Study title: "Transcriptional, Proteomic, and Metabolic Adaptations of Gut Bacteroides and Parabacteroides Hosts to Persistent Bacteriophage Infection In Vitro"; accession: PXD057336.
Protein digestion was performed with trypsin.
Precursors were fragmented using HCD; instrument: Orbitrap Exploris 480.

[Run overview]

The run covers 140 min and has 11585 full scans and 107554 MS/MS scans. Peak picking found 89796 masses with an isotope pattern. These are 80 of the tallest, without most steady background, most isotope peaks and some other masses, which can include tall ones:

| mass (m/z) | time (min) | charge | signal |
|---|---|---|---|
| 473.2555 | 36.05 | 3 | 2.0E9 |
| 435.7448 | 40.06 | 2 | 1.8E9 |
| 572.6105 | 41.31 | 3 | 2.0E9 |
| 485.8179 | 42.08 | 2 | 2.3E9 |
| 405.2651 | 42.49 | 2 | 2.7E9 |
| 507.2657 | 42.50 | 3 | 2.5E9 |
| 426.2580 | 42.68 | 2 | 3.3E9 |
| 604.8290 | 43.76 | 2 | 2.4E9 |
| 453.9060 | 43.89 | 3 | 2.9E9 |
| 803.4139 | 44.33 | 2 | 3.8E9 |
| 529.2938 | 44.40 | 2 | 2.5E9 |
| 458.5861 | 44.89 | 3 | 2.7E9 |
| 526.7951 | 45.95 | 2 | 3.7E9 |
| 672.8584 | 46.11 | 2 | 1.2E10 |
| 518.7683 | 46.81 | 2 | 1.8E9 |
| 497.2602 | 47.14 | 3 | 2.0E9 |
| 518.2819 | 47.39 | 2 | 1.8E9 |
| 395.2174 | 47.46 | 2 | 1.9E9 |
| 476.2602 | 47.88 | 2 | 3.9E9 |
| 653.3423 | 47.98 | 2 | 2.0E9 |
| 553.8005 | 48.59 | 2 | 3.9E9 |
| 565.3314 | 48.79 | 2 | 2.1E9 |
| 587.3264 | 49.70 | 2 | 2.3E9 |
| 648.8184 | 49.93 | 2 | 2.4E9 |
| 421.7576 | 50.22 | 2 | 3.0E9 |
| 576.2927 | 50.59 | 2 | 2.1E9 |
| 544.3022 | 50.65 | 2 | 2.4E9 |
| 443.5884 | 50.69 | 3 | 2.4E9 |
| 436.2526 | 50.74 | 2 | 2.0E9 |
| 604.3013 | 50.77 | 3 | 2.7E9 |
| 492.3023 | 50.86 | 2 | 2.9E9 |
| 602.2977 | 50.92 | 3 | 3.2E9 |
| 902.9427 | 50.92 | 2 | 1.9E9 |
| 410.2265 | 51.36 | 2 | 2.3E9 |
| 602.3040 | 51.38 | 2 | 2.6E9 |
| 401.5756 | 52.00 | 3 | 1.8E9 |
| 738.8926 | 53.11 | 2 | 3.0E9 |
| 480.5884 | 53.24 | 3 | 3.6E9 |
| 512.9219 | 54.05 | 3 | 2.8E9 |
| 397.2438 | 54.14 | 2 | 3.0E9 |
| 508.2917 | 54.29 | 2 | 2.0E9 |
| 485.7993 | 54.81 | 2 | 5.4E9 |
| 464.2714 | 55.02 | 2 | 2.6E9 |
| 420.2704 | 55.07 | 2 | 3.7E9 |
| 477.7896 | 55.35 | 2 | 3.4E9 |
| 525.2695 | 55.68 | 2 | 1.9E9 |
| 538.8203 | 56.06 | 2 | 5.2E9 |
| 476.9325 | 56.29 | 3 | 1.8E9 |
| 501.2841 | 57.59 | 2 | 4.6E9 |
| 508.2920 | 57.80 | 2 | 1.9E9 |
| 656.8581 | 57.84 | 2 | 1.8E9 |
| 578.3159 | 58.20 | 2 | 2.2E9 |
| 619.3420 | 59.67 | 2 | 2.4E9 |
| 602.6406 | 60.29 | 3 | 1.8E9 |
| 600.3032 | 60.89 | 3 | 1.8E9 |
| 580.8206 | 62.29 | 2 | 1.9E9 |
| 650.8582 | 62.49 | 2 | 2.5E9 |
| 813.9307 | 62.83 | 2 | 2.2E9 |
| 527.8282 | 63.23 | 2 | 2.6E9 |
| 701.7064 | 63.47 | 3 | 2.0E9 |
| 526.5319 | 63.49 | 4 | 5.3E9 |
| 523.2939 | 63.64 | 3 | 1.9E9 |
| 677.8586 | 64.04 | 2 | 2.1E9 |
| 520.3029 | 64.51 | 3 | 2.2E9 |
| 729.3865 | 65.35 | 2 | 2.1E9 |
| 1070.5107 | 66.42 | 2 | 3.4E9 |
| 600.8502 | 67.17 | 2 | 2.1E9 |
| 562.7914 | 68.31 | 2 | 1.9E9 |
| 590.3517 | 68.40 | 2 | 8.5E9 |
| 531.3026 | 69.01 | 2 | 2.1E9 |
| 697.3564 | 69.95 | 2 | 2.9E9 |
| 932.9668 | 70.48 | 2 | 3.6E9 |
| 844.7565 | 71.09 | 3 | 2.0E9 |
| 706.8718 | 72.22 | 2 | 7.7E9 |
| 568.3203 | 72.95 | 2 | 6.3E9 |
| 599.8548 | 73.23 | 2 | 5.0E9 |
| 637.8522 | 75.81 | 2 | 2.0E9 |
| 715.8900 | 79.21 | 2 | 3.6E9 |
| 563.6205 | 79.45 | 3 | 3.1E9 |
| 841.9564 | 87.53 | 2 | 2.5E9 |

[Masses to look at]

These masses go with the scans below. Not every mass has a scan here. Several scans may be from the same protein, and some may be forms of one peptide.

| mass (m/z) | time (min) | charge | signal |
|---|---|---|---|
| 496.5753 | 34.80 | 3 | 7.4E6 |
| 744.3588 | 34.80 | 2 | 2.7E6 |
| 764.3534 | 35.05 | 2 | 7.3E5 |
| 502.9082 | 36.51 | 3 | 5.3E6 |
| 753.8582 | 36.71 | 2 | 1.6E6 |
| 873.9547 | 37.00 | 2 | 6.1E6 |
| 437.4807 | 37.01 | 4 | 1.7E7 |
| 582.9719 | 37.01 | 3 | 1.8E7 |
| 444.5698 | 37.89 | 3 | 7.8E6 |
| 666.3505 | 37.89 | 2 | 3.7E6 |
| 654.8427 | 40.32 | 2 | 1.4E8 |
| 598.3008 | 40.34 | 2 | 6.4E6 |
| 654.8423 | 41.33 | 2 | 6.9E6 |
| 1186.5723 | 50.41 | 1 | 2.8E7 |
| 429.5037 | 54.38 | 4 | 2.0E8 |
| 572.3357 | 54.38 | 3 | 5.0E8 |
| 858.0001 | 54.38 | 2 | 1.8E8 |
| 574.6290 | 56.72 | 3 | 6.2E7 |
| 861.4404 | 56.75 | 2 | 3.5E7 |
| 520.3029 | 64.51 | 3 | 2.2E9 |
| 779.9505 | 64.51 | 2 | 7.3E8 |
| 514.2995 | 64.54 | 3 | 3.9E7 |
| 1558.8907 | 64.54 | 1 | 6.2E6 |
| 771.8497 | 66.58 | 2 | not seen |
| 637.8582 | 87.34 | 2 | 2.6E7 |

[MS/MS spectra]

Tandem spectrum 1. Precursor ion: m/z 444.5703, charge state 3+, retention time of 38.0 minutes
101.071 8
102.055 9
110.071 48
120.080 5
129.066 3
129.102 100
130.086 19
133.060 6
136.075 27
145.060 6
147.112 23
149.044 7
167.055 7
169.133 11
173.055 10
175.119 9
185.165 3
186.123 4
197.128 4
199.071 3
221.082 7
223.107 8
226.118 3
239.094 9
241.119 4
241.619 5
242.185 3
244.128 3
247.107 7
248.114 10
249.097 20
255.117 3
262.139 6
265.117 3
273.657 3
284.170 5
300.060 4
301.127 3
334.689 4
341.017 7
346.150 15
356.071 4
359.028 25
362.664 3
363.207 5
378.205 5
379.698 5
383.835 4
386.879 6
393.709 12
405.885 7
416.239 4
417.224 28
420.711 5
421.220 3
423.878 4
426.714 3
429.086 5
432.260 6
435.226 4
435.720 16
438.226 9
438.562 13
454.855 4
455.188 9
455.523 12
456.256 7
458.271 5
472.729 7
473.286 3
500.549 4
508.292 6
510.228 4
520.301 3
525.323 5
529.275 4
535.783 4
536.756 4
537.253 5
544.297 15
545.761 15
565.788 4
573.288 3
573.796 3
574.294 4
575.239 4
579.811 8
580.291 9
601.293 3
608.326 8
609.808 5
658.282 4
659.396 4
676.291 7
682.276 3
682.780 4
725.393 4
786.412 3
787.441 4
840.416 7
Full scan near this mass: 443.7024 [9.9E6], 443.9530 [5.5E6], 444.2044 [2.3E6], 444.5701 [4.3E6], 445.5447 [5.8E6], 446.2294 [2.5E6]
First choice: LKSYDHNLVDK (confident)
Peaks accounted for: y1-H2O (129.10), imm(H) (110.07), imm(Y) (136.08), y1 (147.11), y1-NH3 (130.09), y9²⁺ (545.76), precursor-H2O³⁺ (438.56), y7 (840.42), y2 (262.14), y10²⁺ (609.81), y9-NH3²⁺ (537.25), y7²⁺ (420.71), b9²⁺ (535.78), y9-H2O²⁺ (536.76), y6 (725.39), b2 (242.19), y2-H2O (244.13), y10-NH3²⁺ (601.29)

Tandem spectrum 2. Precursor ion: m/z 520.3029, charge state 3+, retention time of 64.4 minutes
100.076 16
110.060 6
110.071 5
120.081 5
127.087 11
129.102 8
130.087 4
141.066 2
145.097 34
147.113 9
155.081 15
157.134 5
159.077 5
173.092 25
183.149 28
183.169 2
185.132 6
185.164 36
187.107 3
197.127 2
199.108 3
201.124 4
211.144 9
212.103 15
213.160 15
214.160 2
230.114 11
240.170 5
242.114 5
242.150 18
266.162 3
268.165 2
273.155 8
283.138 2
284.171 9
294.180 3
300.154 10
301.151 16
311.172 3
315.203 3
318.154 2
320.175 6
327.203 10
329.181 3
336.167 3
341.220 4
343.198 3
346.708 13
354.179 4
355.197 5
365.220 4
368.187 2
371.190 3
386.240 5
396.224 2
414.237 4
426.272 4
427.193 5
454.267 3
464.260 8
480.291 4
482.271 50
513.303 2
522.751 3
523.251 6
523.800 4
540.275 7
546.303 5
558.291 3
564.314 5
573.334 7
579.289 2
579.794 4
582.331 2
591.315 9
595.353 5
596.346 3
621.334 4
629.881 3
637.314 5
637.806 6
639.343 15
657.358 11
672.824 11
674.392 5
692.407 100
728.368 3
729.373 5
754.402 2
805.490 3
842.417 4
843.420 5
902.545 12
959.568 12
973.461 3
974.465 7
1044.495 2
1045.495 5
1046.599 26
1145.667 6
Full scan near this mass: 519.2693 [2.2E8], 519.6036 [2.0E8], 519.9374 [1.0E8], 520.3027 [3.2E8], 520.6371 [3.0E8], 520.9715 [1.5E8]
First choice: ATGAIVSGPIPLPTHK (confident)
Peaks accounted for: y6 (692.41), y4 (482.27), a2 (145.10), PI-CO internal (183.15), y10 (1046.60), b2 (173.09), GAI internal (242.15), b4 (301.15), b2-H2O (155.08), b8-H2O (639.34), b3-H2O (212.10), y6²⁺ (346.71), y8 (902.55), y9 (959.57), b3 (230.11), b8 (657.36), y1 (147.11), PI internal (211.14), y2 (284.17), a4 (273.16), y4-H2O (464.26), y1-H2O (129.10), y11²⁺ (573.33), y11 (1145.67), SGP internal (242.11), y5 (595.35), imm(H) (110.07), TG internal (159.08), PLPTH internal (546.30), SGPI internal (355.20), a5 (386.24), y6-H2O (674.39), b5 (414.24), y10²⁺ (523.80), y1-NH3 (130.09), y9²⁺ (480.29), GAIV internal (341.22), y2-H2O (266.16), TGAI internal (343.20), y12²⁺ (629.88), VS internal (187.11), PT internal (199.11), PTH internal (336.17), y7 (805.49), b7-H2O (582.33), b6 (513.30), GPI internal (268.17), TG-H2O internal (141.07), b9 (754.40), b5-H2O (396.22), b4-H2O (283.14), PTH-H2O internal (318.15)
Probable second peptide in the scan: VLADLAMNHPEAFK (3+, m/z 519.27): b2 (213.16), y2 (294.18), y3 (365.22), y5 (591.32), y6 (728.37), y7 (842.42), y8 (973.46), y9 (1044.50)

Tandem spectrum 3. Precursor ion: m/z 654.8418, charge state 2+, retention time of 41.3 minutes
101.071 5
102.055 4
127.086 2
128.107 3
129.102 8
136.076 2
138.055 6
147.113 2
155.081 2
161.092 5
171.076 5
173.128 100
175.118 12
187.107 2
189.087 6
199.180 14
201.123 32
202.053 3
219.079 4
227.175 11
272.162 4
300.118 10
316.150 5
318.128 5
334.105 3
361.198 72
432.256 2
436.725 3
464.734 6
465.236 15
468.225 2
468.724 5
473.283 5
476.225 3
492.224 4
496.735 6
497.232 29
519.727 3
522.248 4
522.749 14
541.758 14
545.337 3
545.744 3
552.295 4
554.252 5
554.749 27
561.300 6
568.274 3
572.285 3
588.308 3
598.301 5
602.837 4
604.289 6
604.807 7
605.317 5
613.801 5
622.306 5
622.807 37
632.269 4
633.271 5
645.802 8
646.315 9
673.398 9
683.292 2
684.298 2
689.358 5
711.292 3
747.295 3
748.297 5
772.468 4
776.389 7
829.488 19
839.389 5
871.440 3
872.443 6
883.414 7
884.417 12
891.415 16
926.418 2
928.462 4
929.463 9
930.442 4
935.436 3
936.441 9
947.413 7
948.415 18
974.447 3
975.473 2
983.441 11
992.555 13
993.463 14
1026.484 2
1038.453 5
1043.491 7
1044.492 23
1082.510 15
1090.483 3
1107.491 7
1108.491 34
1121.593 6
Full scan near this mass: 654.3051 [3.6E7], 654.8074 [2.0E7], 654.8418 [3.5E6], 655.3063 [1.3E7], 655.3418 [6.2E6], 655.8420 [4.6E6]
First choice: IIVGSKEEYDR (tentative); or LIVGSKEEYDR (tentative)
Mass alone cannot separate the I and L versions.
Fragments explained for the first candidate: y9 (1082.51), y9²⁺ (541.76), a2 (199.18), y1 (175.12), y8 (983.44), b2 (227.18), y10²⁺ (598.30), y6 (839.39), imm(E) (102.06), y8²⁺ (492.22), y5 (711.29), imm(Y) (136.08), y7 (926.42)

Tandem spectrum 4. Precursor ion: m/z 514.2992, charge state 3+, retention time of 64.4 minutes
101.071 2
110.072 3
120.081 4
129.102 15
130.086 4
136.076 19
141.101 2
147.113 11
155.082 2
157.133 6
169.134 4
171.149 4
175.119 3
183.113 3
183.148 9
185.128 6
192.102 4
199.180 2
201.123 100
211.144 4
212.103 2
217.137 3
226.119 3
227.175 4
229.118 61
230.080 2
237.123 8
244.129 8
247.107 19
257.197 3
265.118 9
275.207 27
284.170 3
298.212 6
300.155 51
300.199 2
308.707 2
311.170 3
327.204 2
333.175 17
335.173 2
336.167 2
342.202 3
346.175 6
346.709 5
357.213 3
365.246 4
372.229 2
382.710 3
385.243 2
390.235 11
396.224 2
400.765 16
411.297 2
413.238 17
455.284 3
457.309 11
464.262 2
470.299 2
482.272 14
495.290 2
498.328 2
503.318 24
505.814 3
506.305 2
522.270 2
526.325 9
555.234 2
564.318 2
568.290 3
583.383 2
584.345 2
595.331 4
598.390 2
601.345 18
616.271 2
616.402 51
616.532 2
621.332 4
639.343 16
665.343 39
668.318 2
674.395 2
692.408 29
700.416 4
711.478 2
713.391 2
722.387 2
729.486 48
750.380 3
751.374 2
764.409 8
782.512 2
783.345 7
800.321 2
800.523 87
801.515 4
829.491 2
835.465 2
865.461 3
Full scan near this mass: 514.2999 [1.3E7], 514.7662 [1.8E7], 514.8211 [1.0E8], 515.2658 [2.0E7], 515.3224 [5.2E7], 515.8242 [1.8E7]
First choice: AT[Dehydrated]GAIVSGPIPLPTHK (doubtful)
Peaks accounted for: y6 (692.41), b8 (639.34), y1-H2O (129.10), y4 (482.27), y1 (147.11), y6²⁺ (346.71), b8-H2O (621.33), y1-NH3 (130.09), imm(H) (110.07), y2 (284.17), b6 (495.29), b3 (212.10), y4-H2O (464.26), b2 (155.08), b7-H2O (564.32), y6-H2O (674.40), b5 (396.22)

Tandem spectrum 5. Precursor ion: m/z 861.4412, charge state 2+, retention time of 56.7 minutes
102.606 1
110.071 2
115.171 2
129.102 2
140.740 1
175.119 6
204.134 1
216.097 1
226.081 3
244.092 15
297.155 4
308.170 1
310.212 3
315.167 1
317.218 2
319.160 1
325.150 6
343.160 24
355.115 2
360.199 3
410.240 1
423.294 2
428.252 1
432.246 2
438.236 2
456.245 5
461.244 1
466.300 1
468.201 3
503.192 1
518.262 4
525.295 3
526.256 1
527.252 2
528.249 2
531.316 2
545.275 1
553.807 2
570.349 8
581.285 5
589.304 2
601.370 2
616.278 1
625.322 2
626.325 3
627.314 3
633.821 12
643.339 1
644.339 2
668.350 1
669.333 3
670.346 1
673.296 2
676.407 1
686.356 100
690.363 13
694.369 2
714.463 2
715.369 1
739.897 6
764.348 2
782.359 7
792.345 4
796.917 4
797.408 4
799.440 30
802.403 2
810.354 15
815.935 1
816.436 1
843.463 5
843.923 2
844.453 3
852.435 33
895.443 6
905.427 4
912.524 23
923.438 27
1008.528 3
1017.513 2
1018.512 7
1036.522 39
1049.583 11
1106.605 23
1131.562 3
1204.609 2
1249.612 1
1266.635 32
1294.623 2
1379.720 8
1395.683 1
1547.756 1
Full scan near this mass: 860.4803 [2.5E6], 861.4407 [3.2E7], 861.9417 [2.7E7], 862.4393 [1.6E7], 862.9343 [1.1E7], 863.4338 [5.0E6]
First choice: ENVIC[Carbamidomethyl]GHLIPAGTGQR (confident)
Peaks accounted for: y7 (686.36), b9 (1036.52), precursor-H2O²⁺ (852.44), y12 (1266.64), y8 (799.44), b8 (923.44), b3 (343.16), y11 (1106.61), y9 (912.52), b7 (810.35), b2 (244.09), y13²⁺ (690.36), y12²⁺ (633.82), y10 (1049.58), y13 (1379.72), b9-H2O (1018.51), a7 (782.36), y14²⁺ (739.90), a8 (895.44), y1 (175.12), b3-H2O (325.15), b4 (456.25), b8-H2O (905.43), y5 (518.26), y15²⁺ (796.92), b7-H2O (792.35), a9 (1008.53), y10²⁺ (525.30), IC[Carbamidomethyl]GH internal (468.20), b2-H2O (226.08), y7-NH3 (669.33), y3 (360.20), y6 (589.30), b4-H2O (438.24), b6 (673.30), imm(H) (110.07), b11 (1204.61), y11²⁺ (553.81), C[Carbamidomethyl]GH internal (355.12), a3 (315.17), y12-NH3 (1249.61), b5 (616.28), GHL internal (308.17), y4 (461.24), b15 (1547.76), a2 (216.10), a4 (428.25), y7-H2O (668.35)
Probable second peptide in the scan: ITNTYNSNDAVVLDGK (2+, m/z 862.43): y2 (204.13), y3 (319.16), y4 (432.25), y5 (531.32), y10 (1017.51), y11 (1131.56), y12 (1294.62)

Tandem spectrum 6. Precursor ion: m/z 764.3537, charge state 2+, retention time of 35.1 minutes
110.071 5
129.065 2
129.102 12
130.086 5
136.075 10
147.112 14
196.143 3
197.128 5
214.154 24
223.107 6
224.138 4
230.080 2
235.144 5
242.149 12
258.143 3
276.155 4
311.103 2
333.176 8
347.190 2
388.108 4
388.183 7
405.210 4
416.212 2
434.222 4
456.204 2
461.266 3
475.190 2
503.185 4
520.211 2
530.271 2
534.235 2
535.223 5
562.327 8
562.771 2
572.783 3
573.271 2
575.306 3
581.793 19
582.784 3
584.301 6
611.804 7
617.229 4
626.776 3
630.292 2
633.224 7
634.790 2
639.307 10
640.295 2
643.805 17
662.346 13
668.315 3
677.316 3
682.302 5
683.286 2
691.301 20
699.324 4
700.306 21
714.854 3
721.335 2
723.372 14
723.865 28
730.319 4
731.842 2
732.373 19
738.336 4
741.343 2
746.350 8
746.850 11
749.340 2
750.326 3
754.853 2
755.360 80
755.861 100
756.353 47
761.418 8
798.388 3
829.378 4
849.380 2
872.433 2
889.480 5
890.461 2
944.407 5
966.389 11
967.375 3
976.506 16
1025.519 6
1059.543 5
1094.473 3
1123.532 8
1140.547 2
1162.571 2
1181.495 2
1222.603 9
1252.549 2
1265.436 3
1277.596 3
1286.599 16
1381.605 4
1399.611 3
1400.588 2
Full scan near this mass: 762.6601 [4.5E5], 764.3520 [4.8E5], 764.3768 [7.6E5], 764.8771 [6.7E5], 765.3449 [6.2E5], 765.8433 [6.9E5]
First choice: SYDHNLVDKSAEK with a sodium ion in place of a proton (+21.982 Da) (unlocalised) (fairly confident)
Peaks accounted for: b12²⁺ (691.30), y10²⁺ (581.79), y1 (147.11), y1-H2O (129.10), b8 (966.39), y11²⁺ (639.31), imm(Y) (136.08), a2 (223.11), y9 (1025.52), y6-NH3 (682.30), imm(H) (110.07), y1-NH3 (130.09), y4 (434.22), b5 (617.23), y2 (276.16), b7 (829.38), y6 (699.32), b12 (1381.61), b6 (730.32), b4 (503.19), b11²⁺ (626.78), y10-H2O²⁺ (572.78), y2-H2O (258.14), b9 (1094.47), y11 (1277.60), y7 (798.39), y11-H2O²⁺ (630.29), b11 (1252.55), y3 (347.19), b8-NH3²⁺ (475.19), y4-H2O (416.21), y10 (1162.57), y10-NH3²⁺ (573.27)

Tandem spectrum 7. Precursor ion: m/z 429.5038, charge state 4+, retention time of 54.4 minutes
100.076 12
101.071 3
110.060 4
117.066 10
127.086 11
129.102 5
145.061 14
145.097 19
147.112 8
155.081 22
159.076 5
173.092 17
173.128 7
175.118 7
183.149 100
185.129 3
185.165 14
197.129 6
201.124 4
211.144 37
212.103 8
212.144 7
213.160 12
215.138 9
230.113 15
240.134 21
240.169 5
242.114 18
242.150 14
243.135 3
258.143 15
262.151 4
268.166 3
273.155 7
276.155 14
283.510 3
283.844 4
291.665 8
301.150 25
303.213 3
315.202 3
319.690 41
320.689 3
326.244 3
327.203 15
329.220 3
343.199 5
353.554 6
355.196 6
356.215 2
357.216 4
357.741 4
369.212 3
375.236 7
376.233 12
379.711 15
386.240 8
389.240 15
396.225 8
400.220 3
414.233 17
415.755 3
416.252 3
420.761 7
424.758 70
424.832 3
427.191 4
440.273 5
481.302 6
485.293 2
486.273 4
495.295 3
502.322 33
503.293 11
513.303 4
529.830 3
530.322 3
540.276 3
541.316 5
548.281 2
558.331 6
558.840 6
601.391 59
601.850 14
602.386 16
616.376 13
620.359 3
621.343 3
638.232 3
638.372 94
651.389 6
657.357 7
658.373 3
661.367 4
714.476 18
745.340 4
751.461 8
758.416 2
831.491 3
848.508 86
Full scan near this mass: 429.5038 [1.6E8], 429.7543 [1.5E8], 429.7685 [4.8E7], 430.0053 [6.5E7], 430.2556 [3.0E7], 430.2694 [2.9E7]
Compared with scan 2, the neutral mass is about 156.10 Da heavier. The peaks in common include scan 2's b2, b3, b4, b5, b6 and b8. Shifted by that mass: that scan's y1 to 303.21 (y2 here), y2 to 440.27 (y3 here), y4 to 638.37 (y5 here), y5 to 751.46 (y6 here), y6 to 848.51 (y7 here).
First choice: ATGAIVSGPIPLPTHKR (confident)
Peaks accounted for: PI-CO internal (183.15), y5 (638.37), y7 (848.51), y7²⁺ (424.76), y5²⁺ (319.69), PI internal (211.14), b4 (301.15), b2-H2O (155.08), a2 (145.10), SGP internal (242.11), b2 (173.09), b5 (414.23), b3 (230.11), IV-CO internal (185.17), y11²⁺ (601.85), GAI internal (242.15), y6²⁺ (376.23), IV internal (213.16), b5-H2O (396.23), b3-H2O (212.10), a5 (386.24), y6 (751.46), y1 (175.12), a4 (273.16), b8 (657.36), y9³⁺ (353.55), y10²⁺ (558.33), y8²⁺ (481.30), y12²⁺ (651.39), SGPI internal (355.20), y4 (541.32), TGAI internal (343.20), y3 (440.27), TG internal (159.08), b6 (513.30), y7³⁺ (283.51), y2 (303.21), b6-H2O (495.30), y9²⁺ (529.83), GPI internal (268.17), y7-NH3 (831.49), y5-NH3 (621.34), y5-H2O (620.36), AI internal (185.13), y7-H2O²⁺ (415.76)
Probable second peptide in the scan: GSIVIIEK (2+, m/z 429.77): b2 (145.06), y1 (147.11), b3 (258.14), y2 (276.16), y3 (389.24), y4 (502.32), y5 (601.39), y6 (714.48)

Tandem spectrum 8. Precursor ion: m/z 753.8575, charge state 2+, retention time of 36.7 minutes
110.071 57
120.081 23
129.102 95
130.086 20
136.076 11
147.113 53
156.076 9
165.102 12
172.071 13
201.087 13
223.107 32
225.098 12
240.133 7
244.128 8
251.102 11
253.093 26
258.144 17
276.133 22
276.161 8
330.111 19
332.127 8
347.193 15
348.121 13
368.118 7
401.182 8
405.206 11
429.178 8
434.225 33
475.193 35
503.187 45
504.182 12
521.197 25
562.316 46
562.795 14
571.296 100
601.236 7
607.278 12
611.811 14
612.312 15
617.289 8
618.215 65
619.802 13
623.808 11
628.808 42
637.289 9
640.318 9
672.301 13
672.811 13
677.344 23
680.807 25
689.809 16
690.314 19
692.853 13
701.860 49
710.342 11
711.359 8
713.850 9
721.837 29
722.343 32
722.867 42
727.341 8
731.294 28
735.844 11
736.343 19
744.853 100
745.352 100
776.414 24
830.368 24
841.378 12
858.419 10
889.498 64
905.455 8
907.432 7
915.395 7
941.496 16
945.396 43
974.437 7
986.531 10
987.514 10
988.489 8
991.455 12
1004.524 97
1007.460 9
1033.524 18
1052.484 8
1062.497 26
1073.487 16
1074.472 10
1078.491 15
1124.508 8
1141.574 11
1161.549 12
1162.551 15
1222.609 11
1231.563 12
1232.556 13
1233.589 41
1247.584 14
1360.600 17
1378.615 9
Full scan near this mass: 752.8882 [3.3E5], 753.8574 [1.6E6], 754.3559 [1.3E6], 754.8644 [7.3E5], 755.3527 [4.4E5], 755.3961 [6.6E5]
Compared with scan 6, this peptide measures about 20.99 Da lighter. The peaks in common include scan 6's b4, y1, y3 and y4. Shifted by that mass, divided by the ion's charge: scan 6's b8 to 945.40, b9 to 1073.49, b11 to 1231.56, b12 to 1360.60, b12²⁺ to 680.81.
First choice: SYDHN[Deamidated]LVDKSAEK (confident)
Peaks accounted for: precursor-NH3²⁺ (745.35), precursor-H2O²⁺ (744.85), y10²⁺ (571.30), y9 (1004.52), y1-H2O (129.10), b5 (618.22), y8 (889.50), imm(H) (110.07), y1 (147.11), y5 (562.32), b4 (503.19), b8 (945.40), y11²⁺ (628.81), a4 (475.19), y4 (434.23), a2 (223.11), b6 (731.29), DH internal (253.09), b12²⁺ (680.81), b7 (830.37), y7 (776.41), y6 (677.34), y1-NH3 (130.09), y2-H2O (258.14), b12 (1360.60), b9 (1073.49), y3 (347.19), b3-H2O (348.12), AE internal (201.09), b11 13C (1232.56), y11-H2O²⁺ (619.80), DH-CO internal (225.10), b11 (1231.56), b11-H2O²⁺ (607.28), imm(Y) (136.08), y12²⁺ (710.34), b2 (251.10), y10 (1141.57), DK internal (244.13), DHN[Deamidated] internal (368.12)

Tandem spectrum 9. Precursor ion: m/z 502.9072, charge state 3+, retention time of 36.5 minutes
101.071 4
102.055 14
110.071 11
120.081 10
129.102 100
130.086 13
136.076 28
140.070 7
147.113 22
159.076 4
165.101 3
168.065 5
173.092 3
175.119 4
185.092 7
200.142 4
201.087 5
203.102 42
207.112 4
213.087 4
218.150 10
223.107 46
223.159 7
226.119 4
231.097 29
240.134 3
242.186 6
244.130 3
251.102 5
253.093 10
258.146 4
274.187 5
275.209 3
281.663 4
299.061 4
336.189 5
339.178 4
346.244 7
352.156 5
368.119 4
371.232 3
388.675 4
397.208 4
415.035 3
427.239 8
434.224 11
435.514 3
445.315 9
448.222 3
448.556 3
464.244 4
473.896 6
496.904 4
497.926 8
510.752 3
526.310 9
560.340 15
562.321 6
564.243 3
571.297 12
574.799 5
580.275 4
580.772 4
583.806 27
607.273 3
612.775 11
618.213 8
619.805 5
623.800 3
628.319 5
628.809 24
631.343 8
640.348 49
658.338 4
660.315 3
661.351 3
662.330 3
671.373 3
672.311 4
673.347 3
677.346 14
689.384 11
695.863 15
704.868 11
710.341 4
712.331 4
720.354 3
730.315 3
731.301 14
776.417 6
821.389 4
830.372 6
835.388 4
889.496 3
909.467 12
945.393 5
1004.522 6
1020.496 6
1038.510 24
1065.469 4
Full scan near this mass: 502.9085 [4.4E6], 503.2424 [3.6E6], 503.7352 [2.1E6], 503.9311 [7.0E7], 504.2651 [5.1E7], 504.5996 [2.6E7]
Same neutral mass as scan 8, at another charge and at about the same time. Shared peaks include scan 8's y5, y6, y7, y8, y9, y10²⁺, y11²⁺ and y12²⁺.
First choice: SYDHN[Deamidated]LVDKSAEK (confident)
Peaks accounted for: y1-H2O (129.10), a2 (223.11), imm(Y) (136.08), y11²⁺ (628.81), y1 (147.11), y6 (677.35), imm(E) (102.06), b6 (731.30), y1-NH3 (130.09), y10²⁺ (571.30), imm(H) (110.07), y4 (434.22), b5 (618.21), y7 (776.42), b7 (830.37), y9 (1004.52), y5 (562.32), y12³⁺ (473.90), y11-H2O²⁺ (619.81), b2 (251.10), b8 (945.39), y12²⁺ (710.34), precursor-H2O³⁺ (496.90), b10²⁺ (580.77), DHN[Deamidated] internal (368.12), y5²⁺ (281.66), y6²⁺ (339.18), y2-H2O (258.15), y6-NH3 (660.32), y8 (889.50), b11-H2O²⁺ (607.27)

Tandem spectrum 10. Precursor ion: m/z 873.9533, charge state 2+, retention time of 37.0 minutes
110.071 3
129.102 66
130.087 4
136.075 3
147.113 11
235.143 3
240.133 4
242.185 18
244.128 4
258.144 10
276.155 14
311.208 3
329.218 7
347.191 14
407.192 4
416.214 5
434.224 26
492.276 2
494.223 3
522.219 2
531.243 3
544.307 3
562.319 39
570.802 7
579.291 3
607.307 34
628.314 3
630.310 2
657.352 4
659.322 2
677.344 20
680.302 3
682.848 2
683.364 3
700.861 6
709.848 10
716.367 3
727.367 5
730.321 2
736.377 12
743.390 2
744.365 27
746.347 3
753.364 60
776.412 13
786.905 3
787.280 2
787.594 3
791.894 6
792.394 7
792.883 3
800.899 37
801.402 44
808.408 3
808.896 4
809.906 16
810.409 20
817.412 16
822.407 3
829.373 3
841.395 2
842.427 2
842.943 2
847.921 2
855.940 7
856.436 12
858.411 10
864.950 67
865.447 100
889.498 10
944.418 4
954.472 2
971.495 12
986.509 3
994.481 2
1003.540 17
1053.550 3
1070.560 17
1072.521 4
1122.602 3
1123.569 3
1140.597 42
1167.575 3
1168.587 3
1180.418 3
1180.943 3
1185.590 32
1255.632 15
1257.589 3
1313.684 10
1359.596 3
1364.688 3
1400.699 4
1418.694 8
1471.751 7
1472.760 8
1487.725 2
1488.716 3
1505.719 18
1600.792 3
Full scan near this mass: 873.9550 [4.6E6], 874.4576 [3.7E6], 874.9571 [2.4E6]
Against scan 1, the neutral mass is about 415.20 Da heavier. Shared peaks include scan 1's b2 and y1. Shifted by that mass, divided by the ion's charge: scan 1's y2 to 677.34 (y6 here), y6 to 1140.60 (y10 here), y7 to 1255.63 (y11 here), y7²⁺ to 628.31 (y11²⁺ here), y9²⁺ to 753.36 (y13²⁺ here).
First choice: LKSYDHNLVDKSAEK (confident)
Peaks accounted for: precursor-NH3²⁺ (865.45), precursor-H2O²⁺ (864.95), y1-H2O (129.10), y13²⁺ (753.36), b14²⁺ 13C (801.40), y10 (1140.60), y5 (562.32), b14²⁺ (800.90), b5 (607.31), b10 (1185.59), b6 (744.37), y4 (434.22), y6 (677.34), y13 (1505.72), b2 (242.19), b9 (1070.56), y9 (1003.54), y14²⁺ (817.41), y11 (1255.63), y2 (276.16), y3 (347.19), y7 (776.41), b13²⁺ (736.38), b8 (971.50), y1 (147.11), b7 (858.41), y2-H2O (258.14), y8 (889.50), b11 (1313.68), y12²⁺ (709.85), y12 (1418.69), b13 13C (1472.76), b14-NH3²⁺ (792.39), b3 (329.22), b13 (1471.75), y10²⁺ (570.80), b12²⁺ (700.86), b14-H2O²⁺ (791.89), b13-H2O²⁺ (727.37), y4-H2O (416.21), DK internal (244.13), y1-NH3 (130.09), y14-NH3²⁺ (808.90), y11²⁺ (628.31), imm(H) (110.07), b14 (1600.79), y5-H2O (544.31), a6 (716.37), y10-NH3 (1123.57), b10-H2O 13C (1168.59), b3-H2O (311.21), y9-NH3 (986.51), y14-H2O²⁺ (808.41), KSYD internal (494.22), imm(Y) (136.08), b10-H2O (1167.58), b4 (492.28), b8-NH3 (954.47)

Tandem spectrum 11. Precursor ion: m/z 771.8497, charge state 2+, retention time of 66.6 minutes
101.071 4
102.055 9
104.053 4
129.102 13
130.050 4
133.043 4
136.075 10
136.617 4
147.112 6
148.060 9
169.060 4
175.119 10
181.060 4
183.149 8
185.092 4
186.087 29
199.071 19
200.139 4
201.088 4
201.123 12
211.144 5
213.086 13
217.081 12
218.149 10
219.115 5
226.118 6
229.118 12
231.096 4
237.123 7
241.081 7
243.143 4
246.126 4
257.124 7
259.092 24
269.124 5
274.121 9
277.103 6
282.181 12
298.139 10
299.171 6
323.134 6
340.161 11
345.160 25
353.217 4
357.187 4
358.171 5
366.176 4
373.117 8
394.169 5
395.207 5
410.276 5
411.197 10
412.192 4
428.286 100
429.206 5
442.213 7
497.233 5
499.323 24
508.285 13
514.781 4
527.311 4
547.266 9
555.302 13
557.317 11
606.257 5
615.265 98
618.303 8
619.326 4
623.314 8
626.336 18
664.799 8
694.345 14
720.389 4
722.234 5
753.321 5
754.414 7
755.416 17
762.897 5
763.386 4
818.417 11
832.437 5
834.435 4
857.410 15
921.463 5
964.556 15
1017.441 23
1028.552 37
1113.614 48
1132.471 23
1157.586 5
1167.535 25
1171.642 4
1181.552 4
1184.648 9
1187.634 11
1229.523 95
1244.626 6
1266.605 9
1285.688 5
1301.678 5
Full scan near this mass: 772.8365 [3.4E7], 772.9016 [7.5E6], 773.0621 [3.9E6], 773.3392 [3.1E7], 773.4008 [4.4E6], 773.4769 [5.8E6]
First choice: no peptide assigned
Some peaks fit a peptide that may have been co-isolated: ANATAPAINVLETEK (2+, m/z 771.41): y1 (147.11), b2 (186.09), b3 (257.12), b4 (358.17), b5 (429.21), y5 (619.33), y7 (832.44), y10 (1113.61), y11 (1184.65)

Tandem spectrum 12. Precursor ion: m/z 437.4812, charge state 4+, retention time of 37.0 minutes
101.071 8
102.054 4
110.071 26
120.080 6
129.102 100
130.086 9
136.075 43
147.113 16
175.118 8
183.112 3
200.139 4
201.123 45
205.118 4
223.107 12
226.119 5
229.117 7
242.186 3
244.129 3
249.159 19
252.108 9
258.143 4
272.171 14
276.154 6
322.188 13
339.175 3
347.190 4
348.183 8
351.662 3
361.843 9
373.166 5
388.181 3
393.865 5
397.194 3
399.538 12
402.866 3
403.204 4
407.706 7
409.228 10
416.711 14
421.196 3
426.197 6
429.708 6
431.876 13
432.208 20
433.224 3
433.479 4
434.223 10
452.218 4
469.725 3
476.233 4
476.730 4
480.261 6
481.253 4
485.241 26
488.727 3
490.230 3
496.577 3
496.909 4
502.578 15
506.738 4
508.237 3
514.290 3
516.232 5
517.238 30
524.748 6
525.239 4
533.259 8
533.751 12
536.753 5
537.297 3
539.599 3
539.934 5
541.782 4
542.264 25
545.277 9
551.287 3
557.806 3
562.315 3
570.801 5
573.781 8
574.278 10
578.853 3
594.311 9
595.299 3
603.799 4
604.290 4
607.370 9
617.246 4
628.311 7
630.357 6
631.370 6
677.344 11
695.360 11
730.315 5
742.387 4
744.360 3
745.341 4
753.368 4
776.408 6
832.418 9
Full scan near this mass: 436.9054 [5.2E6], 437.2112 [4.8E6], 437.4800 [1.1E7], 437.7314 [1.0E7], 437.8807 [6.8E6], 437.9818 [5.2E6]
The same neutral mass as scan 10, in a different charge state and at about the same time. Recurring here: that scan's y3, y4, y5, y6, y7, y10²⁺, y11²⁺ and y13²⁺.
First choice: LKSYDHNLVDKSAEK (confident)
Peaks accounted for: y1-H2O (129.10), imm(Y) (136.08), imm(H) (110.07), y1 (147.11), y13³⁺ (502.58), y6 (677.34), y4 (434.22), y1-NH3 (130.09), y14³⁺ (545.28), y11²⁺ (628.31), b7²⁺ (429.71), y7 (776.41), y2 (276.15), y10²⁺ (570.80), y2-H2O (258.14), precursor-NH3⁴⁺ 13C (433.48), y3 (347.19), imm(E) (102.05), y13²⁺ (753.37), y5 (562.32), b7-NH3²⁺ (421.20), b6 (744.36), precursor-NH3⁴⁺ (433.22), y6²⁺ (339.18), b2 (242.19)

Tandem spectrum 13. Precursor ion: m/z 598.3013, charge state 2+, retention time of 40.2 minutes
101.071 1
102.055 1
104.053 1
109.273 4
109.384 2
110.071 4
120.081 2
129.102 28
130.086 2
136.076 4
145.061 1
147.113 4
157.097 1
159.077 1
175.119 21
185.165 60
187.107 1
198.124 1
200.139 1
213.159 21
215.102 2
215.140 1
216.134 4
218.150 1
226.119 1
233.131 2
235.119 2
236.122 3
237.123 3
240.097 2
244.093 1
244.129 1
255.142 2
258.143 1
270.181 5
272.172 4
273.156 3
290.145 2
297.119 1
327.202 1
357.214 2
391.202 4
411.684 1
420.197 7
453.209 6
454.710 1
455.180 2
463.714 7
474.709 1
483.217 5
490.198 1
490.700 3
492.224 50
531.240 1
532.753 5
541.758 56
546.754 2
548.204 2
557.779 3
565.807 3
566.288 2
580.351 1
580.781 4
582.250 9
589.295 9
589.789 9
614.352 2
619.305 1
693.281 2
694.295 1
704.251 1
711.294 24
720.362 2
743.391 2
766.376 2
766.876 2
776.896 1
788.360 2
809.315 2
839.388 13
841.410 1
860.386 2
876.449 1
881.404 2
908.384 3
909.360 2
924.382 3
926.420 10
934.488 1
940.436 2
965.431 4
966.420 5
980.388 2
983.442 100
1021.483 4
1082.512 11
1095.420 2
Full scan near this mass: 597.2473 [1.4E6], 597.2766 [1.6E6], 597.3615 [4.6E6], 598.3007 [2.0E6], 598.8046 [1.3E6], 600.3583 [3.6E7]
First choice: IVGSKEEYDR (confident)
Peaks accounted for: y8 (983.44), a2 (185.17), y9²⁺ (541.76), y8²⁺ (492.22), VG-CO internal (129.10), y5 (711.29), y1 (175.12), b2 (213.16), y6 (839.39), y9 (1082.51), y7 (926.42), y4 (582.25), precursor-H2O²⁺ (589.30), precursor-NH3²⁺ (589.79), y7²⁺ (463.71), y6²⁺ (420.20), y3 (453.21), b3 (270.18), y8-H2O²⁺ (483.22), y8-NH3 (966.42), y9-H2O²⁺ (532.75), b9 (1021.48), y8-H2O (965.43), SK internal (216.13), imm(Y) (136.08), GSK internal (273.16), b4 (357.21), b7 (743.39), y2 (290.15), y5-H2O (693.28), b6 (614.35), y7-H2O²⁺ (454.71), imm(E) (102.06), VGS internal (244.13), SK-H2O internal (198.12), y6-NH3²⁺ (411.68), VGS-H2O internal (226.12), GS internal (145.06), KE internal (258.14), VG internal (157.10)

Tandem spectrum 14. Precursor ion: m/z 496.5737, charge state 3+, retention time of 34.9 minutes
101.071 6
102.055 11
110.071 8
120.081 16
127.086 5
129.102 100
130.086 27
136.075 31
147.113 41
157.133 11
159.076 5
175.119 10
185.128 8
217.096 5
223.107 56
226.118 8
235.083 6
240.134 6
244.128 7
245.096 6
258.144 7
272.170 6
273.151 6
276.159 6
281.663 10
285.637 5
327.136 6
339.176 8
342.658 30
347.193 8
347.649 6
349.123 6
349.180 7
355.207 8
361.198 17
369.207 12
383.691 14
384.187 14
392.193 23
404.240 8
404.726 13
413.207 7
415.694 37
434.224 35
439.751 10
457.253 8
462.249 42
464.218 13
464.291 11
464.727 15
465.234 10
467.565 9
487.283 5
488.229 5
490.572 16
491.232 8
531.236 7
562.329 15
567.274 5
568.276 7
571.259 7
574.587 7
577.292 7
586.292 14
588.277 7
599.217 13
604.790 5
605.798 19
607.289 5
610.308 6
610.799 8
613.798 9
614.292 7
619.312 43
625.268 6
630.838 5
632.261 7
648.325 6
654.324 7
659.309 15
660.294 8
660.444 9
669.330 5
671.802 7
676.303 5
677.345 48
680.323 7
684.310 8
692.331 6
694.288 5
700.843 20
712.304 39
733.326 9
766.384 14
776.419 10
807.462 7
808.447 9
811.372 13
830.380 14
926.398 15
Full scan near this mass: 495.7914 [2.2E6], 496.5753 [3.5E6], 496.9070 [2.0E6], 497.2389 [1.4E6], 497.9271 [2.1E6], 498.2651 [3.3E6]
Compared with scan 9, this peptide measures about 19.00 Da lighter. Shared peaks include scan 9's y1, y4, y5²⁺, y6, y6²⁺ and y7. Shifted by that mass, divided by the ion's charge: scan 9's b5 to 599.22, b6 to 712.30, b7 to 811.37, b8 to 926.40, y11²⁺ to 619.31.
First choice: SYD[Dehydrated]HNLVDKSAEK (fairly confident)
Peaks accounted for: y1-H2O (129.10), a2 (223.11), y6 (677.35), y11²⁺ (619.31), y1 (147.11), b6 (712.30), y4 (434.22), imm(Y) (136.08), y1-NH3 (130.09), y12²⁺ (700.84), precursor-H2O³⁺ (490.57), b8 (926.40), b7 (811.37), b5 (599.22), imm(E) (102.06), y7 (776.42), y5²⁺ (281.66), y12³⁺ (467.57), imm(H) (110.07), y6²⁺ (339.18), y3 (347.19), y11-NH3²⁺ (610.80), a6 (684.31), y2-H2O (258.14), y11³⁺ (413.21), D[Dehydrated]HN internal (349.12), b6-H2O²⁺ (347.65), y5-NH3²⁺ (273.15), y11-H2O²⁺ (610.31), y12-NH3²⁺ (692.33), b6-H2O (694.29)

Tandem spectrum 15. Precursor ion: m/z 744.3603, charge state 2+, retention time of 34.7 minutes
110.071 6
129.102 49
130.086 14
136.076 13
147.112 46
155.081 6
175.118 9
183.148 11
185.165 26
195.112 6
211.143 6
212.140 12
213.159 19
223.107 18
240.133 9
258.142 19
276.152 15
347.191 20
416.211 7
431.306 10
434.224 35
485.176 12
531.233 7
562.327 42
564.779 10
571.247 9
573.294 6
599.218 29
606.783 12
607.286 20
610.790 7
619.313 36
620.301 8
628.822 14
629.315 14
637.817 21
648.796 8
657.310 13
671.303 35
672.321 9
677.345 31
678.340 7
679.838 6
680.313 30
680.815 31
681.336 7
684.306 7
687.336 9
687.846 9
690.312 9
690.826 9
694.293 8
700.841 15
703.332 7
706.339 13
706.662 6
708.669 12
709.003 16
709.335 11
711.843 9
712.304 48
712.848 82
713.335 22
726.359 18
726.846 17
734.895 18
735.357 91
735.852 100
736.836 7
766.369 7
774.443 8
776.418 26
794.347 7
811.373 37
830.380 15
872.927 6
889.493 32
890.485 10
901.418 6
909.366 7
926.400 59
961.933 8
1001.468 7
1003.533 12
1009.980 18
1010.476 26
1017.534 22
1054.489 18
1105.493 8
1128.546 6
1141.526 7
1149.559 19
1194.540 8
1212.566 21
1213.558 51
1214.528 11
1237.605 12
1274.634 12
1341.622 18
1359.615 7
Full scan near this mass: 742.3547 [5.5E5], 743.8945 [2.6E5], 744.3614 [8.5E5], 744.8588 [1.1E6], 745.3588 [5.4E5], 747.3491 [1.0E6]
Same neutral mass as scan 14, at another charge and at about the same time. Recurring here: that scan's b8, y1, y3, y4, y6, y7, y11²⁺ and y12²⁺.
First choice: SYD[Dehydrated]HNLVDKSAEK (fairly confident)
Peaks accounted for: precursor-NH3²⁺ (735.85), precursor-H2O²⁺ (735.36), b8 (926.40), y1-H2O (129.10), b6 (712.30), y1 (147.11), y5 (562.33), b7 (811.37), y11²⁺ (619.31), y4 (434.22), b12²⁺ (671.30), y8 (889.49), y6 (677.35), b5 (599.22), LV-CO internal (185.17), y7 (776.42), b11 (1212.57), y3 (347.19), LV internal (213.16), y2-H2O (258.14), b12 (1341.62), b9 (1054.49), a2 (223.11), y2 (276.15), y12²⁺ (700.84), y1-NH3 (130.09), imm(Y) (136.08), b4 (485.18), y9 (1003.53), b11²⁺ (606.78), y11 (1237.61), b6-H2O (694.29), b11-H2O (1194.54), a6 (684.31), y4-H2O (416.21), b8-NH3 (909.37), b10 (1141.53), b7-NH3 (794.35), y11-NH3²⁺ (610.79), imm(H) (110.07)

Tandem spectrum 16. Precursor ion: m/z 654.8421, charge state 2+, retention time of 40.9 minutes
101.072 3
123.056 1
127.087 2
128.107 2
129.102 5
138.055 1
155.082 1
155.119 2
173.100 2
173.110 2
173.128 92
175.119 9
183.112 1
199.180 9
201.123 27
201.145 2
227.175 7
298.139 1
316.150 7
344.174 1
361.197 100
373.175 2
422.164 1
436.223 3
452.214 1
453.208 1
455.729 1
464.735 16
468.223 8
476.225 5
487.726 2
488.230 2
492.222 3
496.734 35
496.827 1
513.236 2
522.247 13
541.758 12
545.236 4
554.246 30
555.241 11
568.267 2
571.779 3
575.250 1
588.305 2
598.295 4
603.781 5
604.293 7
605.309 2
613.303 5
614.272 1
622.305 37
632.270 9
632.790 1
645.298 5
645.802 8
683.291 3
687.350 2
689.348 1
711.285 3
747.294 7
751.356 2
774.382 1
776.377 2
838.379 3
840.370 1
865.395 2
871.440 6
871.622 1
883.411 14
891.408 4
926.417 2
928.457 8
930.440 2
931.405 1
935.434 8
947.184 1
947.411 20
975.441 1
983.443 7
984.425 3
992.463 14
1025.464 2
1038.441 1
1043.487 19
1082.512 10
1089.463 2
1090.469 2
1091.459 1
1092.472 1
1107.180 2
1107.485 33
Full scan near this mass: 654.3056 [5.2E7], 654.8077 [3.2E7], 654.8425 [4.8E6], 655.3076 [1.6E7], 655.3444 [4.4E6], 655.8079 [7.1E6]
First choice: IIVGSKEEYDR (tentative); or LIVGSKEEYDR (tentative)
Mass alone cannot separate the I and L versions.
Fragments explained for the first candidate: y9²⁺ (541.76), y9 (1082.51), a2 (199.18), y1 (175.12), b2 (227.18), y8 (983.44), y10²⁺ (598.30), y8²⁺ (492.22), y5 (711.29), y7 (926.42), y3 (453.21)

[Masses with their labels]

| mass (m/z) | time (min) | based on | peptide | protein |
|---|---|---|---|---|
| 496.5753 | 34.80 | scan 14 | SYD[Dehydrated]HNLVDKSAEK | rpsJ |
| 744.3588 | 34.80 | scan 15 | SYD[Dehydrated]HNLVDKSAEK | rpsJ |
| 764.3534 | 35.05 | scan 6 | SYDHNLVDKSAEK, carrying a sodium ion in place of a proton (+21.982 Da) at an undetermined site | rpsJ |
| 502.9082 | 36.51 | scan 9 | SYDHN[Deamidated]LVDKSAEK | rpsJ |
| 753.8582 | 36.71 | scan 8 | SYDHN[Deamidated]LVDKSAEK | rpsJ |
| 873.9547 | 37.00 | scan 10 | LKSYDHNLVDKSAEK | rpsJ |
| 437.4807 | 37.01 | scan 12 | LKSYDHNLVDKSAEK | rpsJ |
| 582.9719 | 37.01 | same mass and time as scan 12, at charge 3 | LKSYDHNLVDKSAEK | rpsJ |
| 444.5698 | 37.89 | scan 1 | LKSYDHNLVDK | rpsJ |
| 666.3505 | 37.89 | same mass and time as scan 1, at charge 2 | LKSYDHNLVDK | rpsJ |
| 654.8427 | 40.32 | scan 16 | IIVGSKEEYDR (I or L uncertain) | rpoC |
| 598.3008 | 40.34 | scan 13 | IVGSKEEYDR | rpoC |
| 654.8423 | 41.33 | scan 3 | IIVGSKEEYDR (I or L uncertain) | rpoC |
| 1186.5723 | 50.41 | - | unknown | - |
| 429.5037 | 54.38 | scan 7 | ATGAIVSGPIPLPTHKR | rpsJ |
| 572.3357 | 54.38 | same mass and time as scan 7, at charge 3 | ATGAIVSGPIPLPTHKR | rpsJ |
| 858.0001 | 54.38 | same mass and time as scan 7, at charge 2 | ATGAIVSGPIPLPTHKR | rpsJ |
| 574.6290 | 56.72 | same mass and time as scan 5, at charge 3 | ENVIC[Carbamidomethyl]GHLIPAGTGQR | rpoC |
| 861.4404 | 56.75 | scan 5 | ENVIC[Carbamidomethyl]GHLIPAGTGQR | rpoC |
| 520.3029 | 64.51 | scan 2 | ATGAIVSGPIPLPTHK | rpsJ |
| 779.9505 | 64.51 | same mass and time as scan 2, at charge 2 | ATGAIVSGPIPLPTHK | rpsJ |
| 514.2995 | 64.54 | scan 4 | AT[Dehydrated]GAIVSGPIPLPTHK (only a guess) | rpsJ, if the peptide is right |
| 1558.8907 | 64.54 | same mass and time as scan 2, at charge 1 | ATGAIVSGPIPLPTHK | rpsJ |
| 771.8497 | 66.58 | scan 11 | unknown | - |
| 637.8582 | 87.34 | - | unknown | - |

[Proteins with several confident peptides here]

- Scans 1, 2, 6, 7, 8, 9, 10, 12, 14 and 15: 5 peptides of Small ribosomal subunit protein uS10 (rpsJ, Q8A475, Bacteroides thetaiotaomicron). These scans cover residues 9-23 and 30-46 of its 101 residues. Scan 4 may belong here too.
- Scans 3, 5, 13 and 16: 3 peptides of DNA-directed RNA polymerase subunit beta' (rpoC, A0A412Y7M5, Bacteroides intestinalis). These scans cover residues 1382-1397 and 1402-1412 of its 1430 residues.